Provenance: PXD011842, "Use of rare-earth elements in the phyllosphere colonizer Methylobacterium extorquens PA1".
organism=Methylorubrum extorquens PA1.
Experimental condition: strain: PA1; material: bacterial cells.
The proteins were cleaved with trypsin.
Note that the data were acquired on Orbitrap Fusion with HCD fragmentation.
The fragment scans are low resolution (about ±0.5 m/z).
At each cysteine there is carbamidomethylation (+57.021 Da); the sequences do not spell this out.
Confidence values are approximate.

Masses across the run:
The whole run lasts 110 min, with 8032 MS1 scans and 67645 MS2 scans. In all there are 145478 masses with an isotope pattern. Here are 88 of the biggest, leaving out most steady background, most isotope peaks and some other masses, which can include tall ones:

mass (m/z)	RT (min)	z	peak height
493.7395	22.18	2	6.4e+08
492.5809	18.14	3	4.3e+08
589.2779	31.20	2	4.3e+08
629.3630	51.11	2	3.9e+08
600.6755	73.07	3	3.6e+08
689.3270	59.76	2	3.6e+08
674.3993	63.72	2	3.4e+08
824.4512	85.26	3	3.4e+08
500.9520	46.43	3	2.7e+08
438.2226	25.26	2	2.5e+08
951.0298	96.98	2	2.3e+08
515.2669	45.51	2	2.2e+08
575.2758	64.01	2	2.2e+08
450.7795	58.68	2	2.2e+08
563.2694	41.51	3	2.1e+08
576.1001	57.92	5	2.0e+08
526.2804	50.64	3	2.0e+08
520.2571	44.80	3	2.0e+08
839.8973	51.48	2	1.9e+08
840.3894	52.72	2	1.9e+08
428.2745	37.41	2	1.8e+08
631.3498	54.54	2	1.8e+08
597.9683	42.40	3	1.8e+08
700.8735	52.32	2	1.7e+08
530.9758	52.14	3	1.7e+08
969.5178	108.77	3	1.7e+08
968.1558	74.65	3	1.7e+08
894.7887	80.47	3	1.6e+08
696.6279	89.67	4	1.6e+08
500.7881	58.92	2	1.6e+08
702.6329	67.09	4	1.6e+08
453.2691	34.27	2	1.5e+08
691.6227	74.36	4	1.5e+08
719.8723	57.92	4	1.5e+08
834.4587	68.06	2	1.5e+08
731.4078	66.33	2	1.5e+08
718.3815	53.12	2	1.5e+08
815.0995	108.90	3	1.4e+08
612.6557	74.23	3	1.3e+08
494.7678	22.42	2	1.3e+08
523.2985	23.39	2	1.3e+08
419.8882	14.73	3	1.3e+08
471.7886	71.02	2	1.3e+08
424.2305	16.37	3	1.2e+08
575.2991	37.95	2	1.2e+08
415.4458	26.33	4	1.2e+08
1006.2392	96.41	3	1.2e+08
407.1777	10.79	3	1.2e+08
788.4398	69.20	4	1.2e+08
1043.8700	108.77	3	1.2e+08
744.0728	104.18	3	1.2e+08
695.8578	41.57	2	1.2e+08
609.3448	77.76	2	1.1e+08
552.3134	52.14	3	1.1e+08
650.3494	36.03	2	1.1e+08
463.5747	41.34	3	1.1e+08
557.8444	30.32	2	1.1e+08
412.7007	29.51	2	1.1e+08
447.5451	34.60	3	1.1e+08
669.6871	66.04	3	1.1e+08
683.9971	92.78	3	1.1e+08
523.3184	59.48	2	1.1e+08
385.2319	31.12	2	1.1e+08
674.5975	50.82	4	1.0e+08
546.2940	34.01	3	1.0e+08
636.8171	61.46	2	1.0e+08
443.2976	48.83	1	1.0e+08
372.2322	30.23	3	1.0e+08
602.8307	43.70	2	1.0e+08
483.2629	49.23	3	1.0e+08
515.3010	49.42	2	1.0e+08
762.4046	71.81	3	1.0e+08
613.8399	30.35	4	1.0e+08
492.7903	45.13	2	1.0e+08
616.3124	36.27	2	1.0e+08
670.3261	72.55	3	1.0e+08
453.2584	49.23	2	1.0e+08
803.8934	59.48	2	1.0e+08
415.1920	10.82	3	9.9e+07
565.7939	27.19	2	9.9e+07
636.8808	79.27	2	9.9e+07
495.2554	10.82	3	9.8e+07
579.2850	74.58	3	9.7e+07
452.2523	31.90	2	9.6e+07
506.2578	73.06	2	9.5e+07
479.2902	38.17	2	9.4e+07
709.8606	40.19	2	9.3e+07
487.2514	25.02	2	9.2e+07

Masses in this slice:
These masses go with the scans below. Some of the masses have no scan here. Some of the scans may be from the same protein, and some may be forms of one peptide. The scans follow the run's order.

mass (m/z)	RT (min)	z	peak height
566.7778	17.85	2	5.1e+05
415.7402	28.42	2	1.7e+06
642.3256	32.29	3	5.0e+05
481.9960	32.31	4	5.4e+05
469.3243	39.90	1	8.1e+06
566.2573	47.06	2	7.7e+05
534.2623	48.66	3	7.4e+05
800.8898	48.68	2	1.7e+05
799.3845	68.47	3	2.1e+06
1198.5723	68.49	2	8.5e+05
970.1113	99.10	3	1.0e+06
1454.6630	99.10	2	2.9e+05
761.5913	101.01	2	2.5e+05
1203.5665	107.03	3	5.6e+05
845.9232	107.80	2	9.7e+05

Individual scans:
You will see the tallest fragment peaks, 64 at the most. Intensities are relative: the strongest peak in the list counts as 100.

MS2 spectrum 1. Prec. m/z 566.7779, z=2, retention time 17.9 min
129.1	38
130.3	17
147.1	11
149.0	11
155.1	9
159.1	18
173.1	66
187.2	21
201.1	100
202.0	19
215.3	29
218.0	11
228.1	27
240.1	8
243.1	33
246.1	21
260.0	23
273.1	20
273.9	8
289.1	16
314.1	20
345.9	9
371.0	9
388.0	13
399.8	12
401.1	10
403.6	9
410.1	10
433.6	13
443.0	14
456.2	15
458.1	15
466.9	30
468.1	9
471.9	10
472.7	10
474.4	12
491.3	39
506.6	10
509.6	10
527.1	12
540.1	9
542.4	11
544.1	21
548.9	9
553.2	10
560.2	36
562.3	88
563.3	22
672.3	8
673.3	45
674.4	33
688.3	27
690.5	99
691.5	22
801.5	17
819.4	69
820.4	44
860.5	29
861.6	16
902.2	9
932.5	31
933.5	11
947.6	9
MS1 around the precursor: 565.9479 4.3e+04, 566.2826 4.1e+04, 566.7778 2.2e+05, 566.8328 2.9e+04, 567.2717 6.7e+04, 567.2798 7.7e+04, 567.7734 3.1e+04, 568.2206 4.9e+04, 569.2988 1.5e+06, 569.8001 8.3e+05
Identified fragments:
mz,ion
147.1,y1
289.1,y3
491.3,y5
246.1,y5++
562.3,y6
690.5,y7
345.9,y7++
819.4,y8
932.5,y9
466.9,y9++
201.1,b2
314.1,b3
129.1,y1-H2O
673.3,y7-NH3
173.1,a2
563.3,y6 13C
691.5,y7 13C
820.4,y8 13C
933.5,y9 13C
Peptide candidates:
1) AEIEQASDAAK: confident, 99%
Source protein: Peptide chain release factor 2 (prfB, A0AAX3W9U9, Methylorubrum extorquens)

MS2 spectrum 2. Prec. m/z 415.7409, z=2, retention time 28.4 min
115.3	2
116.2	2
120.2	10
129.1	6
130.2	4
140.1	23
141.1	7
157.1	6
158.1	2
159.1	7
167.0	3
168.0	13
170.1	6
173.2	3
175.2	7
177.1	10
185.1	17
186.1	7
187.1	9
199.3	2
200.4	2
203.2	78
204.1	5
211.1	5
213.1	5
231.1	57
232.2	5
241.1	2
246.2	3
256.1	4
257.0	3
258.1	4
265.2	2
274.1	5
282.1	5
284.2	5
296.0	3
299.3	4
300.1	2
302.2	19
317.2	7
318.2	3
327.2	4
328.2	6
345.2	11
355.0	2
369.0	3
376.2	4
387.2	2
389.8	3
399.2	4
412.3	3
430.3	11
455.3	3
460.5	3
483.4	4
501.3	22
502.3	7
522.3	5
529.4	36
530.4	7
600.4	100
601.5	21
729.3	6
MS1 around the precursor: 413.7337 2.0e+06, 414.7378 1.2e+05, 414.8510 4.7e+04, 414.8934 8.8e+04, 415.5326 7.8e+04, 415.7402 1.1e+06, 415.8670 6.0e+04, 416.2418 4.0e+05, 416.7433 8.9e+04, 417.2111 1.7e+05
Identified fragments:
mz,ion
345.2,y3
529.4,y5
600.4,y6
729.3,y7
231.1,b2
302.2,b3
256.1,y2-H2O
327.2,y3-H2O
399.2,y4-NH3
213.1,b2-H2O
284.2,b3-H2O
203.2,a2
530.4,y5 13C
601.5,y6 13C
Peptide candidates:
1) TEALAARV: fairly confident, 85%
Source protein: Cytochrome o ubiquinol oxidase subunit I (cyoB, A0A1S1PAY9, Methylorubrum extorquens)

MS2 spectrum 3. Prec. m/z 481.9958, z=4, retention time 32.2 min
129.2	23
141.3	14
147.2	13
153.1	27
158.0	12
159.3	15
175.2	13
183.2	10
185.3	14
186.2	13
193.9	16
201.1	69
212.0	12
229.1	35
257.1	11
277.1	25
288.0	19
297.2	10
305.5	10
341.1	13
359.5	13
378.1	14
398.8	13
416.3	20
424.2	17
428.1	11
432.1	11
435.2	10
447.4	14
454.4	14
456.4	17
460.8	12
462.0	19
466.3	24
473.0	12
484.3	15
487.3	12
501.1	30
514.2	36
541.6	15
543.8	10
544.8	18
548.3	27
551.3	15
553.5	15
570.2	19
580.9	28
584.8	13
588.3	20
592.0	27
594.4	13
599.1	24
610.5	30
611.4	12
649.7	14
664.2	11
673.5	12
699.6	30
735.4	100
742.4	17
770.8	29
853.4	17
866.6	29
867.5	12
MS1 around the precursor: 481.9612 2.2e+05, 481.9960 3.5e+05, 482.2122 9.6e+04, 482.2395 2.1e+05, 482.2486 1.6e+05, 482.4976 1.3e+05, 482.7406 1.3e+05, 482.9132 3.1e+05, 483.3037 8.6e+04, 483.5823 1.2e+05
Identified fragments:
mz,ion
175.2,y1
288.0,y2
416.3,y3
553.5,y4
610.5,y5
853.4,y7
541.6,y9++
592.0,y10++
699.6,y12++
735.4,y13++
770.8,y14++
514.2,y14+++
257.1,b3
229.1,a3
159.3,imm(W)
611.4,y5 13C
Peptide candidates:
1) ANAEAASKTDIGWGHQIR: confident, 99%
Source protein: Peptide chain release factor 2 (prfB, A0AAX3W9U9, Methylorubrum extorquens)

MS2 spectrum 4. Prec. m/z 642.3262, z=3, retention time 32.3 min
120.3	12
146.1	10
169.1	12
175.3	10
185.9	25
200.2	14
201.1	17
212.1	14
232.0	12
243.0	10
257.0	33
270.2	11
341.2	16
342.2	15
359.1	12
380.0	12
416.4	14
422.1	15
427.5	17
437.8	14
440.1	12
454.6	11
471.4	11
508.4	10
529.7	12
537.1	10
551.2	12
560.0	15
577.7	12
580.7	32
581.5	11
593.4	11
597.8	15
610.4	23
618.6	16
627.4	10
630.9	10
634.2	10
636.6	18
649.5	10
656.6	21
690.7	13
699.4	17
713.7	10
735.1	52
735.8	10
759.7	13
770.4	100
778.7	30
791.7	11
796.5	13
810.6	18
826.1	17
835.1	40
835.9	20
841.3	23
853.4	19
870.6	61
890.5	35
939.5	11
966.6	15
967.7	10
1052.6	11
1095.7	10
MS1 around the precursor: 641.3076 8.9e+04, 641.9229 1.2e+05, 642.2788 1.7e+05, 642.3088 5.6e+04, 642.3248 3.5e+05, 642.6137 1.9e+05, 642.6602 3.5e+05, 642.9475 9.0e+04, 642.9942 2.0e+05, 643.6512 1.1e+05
The same neutral mass as scan 3, in a different charge state and at about the same time. The peaks in common include that scan's b3, y5, y7, y12++, y13++ and y14++.
Identified fragments:
mz,ion
610.4,y5
796.5,y6
853.4,y7
966.6,y8
437.8,y11+++
699.4,y12++
735.1,y13++
770.4,y14++
835.1,y15++
870.6,y16++
580.7,y16+++
185.9,b2
257.0,b3
537.1,b11++
270.2,y2-H2O
169.1,b2-NH3
440.1,b5-NH3
471.4,b10-H2O++
649.5,b13-H2O++
636.6,precursor-H2O+++
967.7,y8 13C
Peptide candidates:
1) ANAEAASKTDIGWGHQIR: confident, 99%
Source protein: Peptide chain release factor 2 (prfB, A0AAX3W9U9, Methylorubrum extorquens)

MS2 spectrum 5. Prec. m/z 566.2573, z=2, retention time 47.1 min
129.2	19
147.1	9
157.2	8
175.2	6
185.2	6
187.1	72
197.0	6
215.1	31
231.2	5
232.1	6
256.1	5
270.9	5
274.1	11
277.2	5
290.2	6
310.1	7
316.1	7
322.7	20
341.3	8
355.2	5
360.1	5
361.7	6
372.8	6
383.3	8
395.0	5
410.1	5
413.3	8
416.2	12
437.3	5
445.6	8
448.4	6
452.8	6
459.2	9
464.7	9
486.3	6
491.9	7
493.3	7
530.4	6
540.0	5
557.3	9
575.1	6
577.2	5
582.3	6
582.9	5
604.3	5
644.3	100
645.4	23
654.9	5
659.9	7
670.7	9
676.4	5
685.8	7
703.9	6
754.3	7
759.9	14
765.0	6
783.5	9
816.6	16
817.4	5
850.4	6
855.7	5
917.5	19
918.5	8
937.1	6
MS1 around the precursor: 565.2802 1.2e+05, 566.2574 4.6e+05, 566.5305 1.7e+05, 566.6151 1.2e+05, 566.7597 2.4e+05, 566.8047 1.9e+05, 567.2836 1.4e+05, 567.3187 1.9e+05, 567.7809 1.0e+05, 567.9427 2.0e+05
Identified fragments:
mz,ion
175.2,y1
232.1,y2
644.3,y5
322.7,y5++
816.6,y7
917.5,y8
459.2,y8++
215.1,b2
316.1,b3
157.2,y1-H2O
197.0,b2-H2O
355.2,b4-H2O
187.1,a2
557.3,precursor-H2O++
645.4,y5 13C
817.4,y7 13C
918.5,y8 13C
Peptide candidates:
1) DVTGDPWEGR: confident, 99%
Source protein: Cytochrome o ubiquinol oxidase subunit I (cyoB, A0A1S1PAY9, Methylorubrum extorquens)

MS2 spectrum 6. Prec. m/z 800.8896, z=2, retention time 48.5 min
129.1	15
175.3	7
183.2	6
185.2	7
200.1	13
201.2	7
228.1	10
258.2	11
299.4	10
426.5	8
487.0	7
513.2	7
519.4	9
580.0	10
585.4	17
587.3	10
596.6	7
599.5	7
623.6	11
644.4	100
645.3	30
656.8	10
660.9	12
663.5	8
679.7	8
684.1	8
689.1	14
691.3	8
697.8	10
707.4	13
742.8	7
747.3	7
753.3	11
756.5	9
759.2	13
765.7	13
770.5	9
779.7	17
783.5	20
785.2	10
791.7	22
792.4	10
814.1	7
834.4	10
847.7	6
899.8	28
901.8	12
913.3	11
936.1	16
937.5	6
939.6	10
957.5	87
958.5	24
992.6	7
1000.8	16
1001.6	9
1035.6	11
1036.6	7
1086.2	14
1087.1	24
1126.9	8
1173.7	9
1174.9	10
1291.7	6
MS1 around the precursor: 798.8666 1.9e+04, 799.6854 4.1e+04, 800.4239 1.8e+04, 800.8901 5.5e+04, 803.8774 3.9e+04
Identified fragments:
mz,ion
175.3,y1
644.4,y5
759.2,y6
585.4,b5
957.5,b9
183.2,b2-H2O
939.6,b9-H2O
645.3,y5 13C
958.5,b9 13C
Peptide candidates:
1) EALRDVTGDPWEGR: confident, 99%
Source protein: Cytochrome o ubiquinol oxidase subunit I (cyoB, A0A1S1PAY9, Methylorubrum extorquens)

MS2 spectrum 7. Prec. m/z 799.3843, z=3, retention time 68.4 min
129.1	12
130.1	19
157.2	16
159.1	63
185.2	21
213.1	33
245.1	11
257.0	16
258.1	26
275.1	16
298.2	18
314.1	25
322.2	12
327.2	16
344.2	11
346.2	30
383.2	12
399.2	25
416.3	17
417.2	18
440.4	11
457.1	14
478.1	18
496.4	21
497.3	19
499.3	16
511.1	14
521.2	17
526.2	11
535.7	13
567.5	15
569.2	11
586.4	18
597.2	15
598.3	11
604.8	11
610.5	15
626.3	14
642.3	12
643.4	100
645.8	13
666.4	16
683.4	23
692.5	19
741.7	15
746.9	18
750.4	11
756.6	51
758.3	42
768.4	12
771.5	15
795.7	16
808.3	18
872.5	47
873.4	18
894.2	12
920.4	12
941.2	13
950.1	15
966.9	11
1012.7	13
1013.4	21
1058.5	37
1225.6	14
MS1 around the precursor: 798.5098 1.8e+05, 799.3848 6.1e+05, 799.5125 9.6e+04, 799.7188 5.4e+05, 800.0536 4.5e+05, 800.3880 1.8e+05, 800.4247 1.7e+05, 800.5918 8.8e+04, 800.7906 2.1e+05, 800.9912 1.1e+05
Identified fragments:
mz,ion
275.1,y2
346.2,y3
417.2,y4
643.4,y6
322.2,y6++
758.3,y7
872.5,y8
1058.5,y9
586.4,y10++
692.5,y12++
185.2,b2
314.1,b3
1013.4,b10
1225.6,b12
129.1,y1-H2O
157.2,a2
399.2,y4-H2O or a4
683.4,b7 or y12-H2O++
159.1,imm(W)
873.4,y8 13C
Peptide candidates:
1) LAELNAASENPDLWNDPEAAQK: confident, 99%
Source protein: Peptide chain release factor 2 (prfB, A0AAX3W9U9, Methylorubrum extorquens)

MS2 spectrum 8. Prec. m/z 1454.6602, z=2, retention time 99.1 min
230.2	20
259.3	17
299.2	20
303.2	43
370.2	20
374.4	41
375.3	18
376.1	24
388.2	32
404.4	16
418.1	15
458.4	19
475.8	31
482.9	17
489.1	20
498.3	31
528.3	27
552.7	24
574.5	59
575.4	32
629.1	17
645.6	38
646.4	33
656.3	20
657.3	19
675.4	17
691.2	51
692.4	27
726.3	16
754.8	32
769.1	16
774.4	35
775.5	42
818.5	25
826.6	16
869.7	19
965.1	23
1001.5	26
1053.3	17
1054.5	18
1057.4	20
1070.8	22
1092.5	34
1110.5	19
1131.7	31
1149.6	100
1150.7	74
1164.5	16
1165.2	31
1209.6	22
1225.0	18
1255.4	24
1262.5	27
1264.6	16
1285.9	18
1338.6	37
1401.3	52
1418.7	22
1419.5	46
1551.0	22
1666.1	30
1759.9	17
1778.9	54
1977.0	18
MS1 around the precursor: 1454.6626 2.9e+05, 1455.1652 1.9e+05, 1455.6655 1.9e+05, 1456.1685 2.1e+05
Identified fragments:
mz,ion
303.2,y2
374.4,y3
574.5,y5
645.6,y6
774.4,y7
1149.6,y10
1264.6,y11
775.5,y14++
388.2,b4
691.2,b7
1131.7,b11
1759.9,b17
370.2,b4-H2O
458.4,b5-NH3
1150.7,y10 13C
Peptide candidates:
1) TGTQSTDPDEVLDGDLDPFMEASLAQR: fairly confident, 90%
Source protein: Peptide chain release factor 2 (prfB, A0AAX3W9U9, Methylorubrum extorquens)

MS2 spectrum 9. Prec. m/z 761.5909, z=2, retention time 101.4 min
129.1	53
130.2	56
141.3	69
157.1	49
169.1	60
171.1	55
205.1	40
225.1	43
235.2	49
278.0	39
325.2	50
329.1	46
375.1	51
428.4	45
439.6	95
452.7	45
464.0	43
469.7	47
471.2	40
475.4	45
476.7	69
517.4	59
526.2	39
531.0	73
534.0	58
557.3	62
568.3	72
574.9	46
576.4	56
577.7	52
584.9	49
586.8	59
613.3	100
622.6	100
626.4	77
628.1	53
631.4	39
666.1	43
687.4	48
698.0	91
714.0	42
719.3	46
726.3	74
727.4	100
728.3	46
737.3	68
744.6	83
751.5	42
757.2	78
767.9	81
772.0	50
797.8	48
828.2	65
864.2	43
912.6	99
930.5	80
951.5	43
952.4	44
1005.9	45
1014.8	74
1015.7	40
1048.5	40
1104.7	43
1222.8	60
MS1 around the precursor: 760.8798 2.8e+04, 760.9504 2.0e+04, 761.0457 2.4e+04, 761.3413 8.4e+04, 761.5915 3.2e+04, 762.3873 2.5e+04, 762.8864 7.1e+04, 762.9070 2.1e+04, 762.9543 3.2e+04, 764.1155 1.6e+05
Identified fragments: no assignments
Peptide candidates: no reliable match

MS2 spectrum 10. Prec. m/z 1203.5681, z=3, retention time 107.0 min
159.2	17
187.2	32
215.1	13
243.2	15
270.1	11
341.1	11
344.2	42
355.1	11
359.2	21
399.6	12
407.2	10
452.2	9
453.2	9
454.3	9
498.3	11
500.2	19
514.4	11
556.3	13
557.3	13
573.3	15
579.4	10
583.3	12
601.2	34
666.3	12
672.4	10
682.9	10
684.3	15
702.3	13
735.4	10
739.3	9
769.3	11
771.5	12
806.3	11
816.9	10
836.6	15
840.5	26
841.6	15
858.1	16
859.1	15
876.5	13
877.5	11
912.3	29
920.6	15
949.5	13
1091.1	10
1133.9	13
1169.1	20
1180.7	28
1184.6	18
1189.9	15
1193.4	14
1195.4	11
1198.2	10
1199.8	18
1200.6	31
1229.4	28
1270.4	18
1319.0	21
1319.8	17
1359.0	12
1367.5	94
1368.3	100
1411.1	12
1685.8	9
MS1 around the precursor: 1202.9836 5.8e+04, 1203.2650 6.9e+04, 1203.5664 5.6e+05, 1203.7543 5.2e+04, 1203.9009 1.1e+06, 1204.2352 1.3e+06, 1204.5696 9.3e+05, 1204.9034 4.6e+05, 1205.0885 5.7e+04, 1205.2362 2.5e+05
Identified fragments:
mz,ion
579.4,y4
1270.4,y21++
1319.0,y22++
1367.5,y23++
1411.1,y24++
215.1,b2
344.2,b3
601.2,b5
702.3,b6
876.5,b8
1229.4,b22++
583.3,b5-H2O
187.2,a2
573.3,a5
684.3,b6-H2O or y17+++
159.2,imm(W)
Peptide candidates:
1) TLEWATSSPPPDYNFAFTPVVHSLDAWWDMK: fairly confident, 90%
Source protein: Cytochrome o ubiquinol oxidase subunit I (cyoB, A0A1S1PAY9, Methylorubrum extorquens)

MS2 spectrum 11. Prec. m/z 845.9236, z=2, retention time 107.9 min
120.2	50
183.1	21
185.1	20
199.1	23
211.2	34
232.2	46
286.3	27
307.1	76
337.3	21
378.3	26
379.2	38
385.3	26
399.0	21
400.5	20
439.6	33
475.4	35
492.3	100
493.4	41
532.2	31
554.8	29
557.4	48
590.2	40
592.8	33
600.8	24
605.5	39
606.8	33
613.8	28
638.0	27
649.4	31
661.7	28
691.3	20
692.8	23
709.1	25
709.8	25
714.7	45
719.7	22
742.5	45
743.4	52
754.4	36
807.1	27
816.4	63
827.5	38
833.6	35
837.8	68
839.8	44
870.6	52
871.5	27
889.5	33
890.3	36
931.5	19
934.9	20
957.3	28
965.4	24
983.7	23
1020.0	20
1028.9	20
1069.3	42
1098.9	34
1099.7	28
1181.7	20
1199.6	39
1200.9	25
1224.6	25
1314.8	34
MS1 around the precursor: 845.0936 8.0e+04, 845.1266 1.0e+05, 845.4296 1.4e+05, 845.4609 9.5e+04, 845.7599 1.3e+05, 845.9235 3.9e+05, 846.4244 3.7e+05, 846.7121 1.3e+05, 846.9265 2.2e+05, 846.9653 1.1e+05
Identified fragments:
mz,ion
232.2,y2
379.2,y3
605.5,y5
742.5,y6
870.6,y7
983.7,y8
1098.9,y9
692.8,y12++
307.1,b2
378.3,b3
691.3,b6-NH3
931.5,b8-H2O
492.3,b4 or y4
1181.7,b10-H2O or y10-H2O
1199.6,y10 or b10
837.8,precursor-NH3++
120.2,imm(F)
871.5,y7 13C
1099.7,y9 13C
Peptide candidates:
1) [+27.9949]-MFANTDLQHLLFGR: tentative, 50%
Source protein: Cytochrome o ubiquinol oxidase subunit I (cyoB, A0A1S1PAY9, Methylorubrum extorquens), if the peptide is right

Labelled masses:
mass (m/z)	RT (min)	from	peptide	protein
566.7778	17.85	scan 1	AEIEQASDAAK	prfB
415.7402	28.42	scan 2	TEALAARV	cyoB
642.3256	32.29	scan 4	ANAEAASKTDIGWGHQIR	prfB
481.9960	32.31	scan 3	ANAEAASKTDIGWGHQIR	prfB
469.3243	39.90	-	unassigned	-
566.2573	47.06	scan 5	DVTGDPWEGR	cyoB
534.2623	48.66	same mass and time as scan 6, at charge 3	EALRDVTGDPWEGR	cyoB
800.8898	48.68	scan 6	EALRDVTGDPWEGR	cyoB
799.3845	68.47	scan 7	LAELNAASENPDLWNDPEAAQK	prfB
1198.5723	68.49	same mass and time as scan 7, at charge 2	LAELNAASENPDLWNDPEAAQK	prfB
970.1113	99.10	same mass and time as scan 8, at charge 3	TGTQSTDPDEVLDGDLDPFMEASLAQR	prfB
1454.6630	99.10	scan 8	TGTQSTDPDEVLDGDLDPFMEASLAQR	prfB
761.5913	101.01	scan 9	unassigned	-
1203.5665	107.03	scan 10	TLEWATSSPPPDYNFAFTPVVHSLDAWWDMK	cyoB
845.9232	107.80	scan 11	[+27.9949]-MFANTDLQHLLFGR (only a guess)	cyoB, if the peptide is right

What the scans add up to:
- Scans 1, 3, 4, 7 and 8: 4 peptides of Peptide chain release factor 2 (prfB, A0AAX3W9U9, Methylorubrum extorquens). These scans cover residues 3-13, 32-53, 305-322 and 337-363 of its 375 residues.
- Scans 2, 5, 6 and 10: 4 peptides of Cytochrome o ubiquinol oxidase subunit I (cyoB, A0A1S1PAY9, Methylorubrum extorquens). These scans cover residues 534-578 and 660-667 of its 667 residues. Scan 11 may belong here too.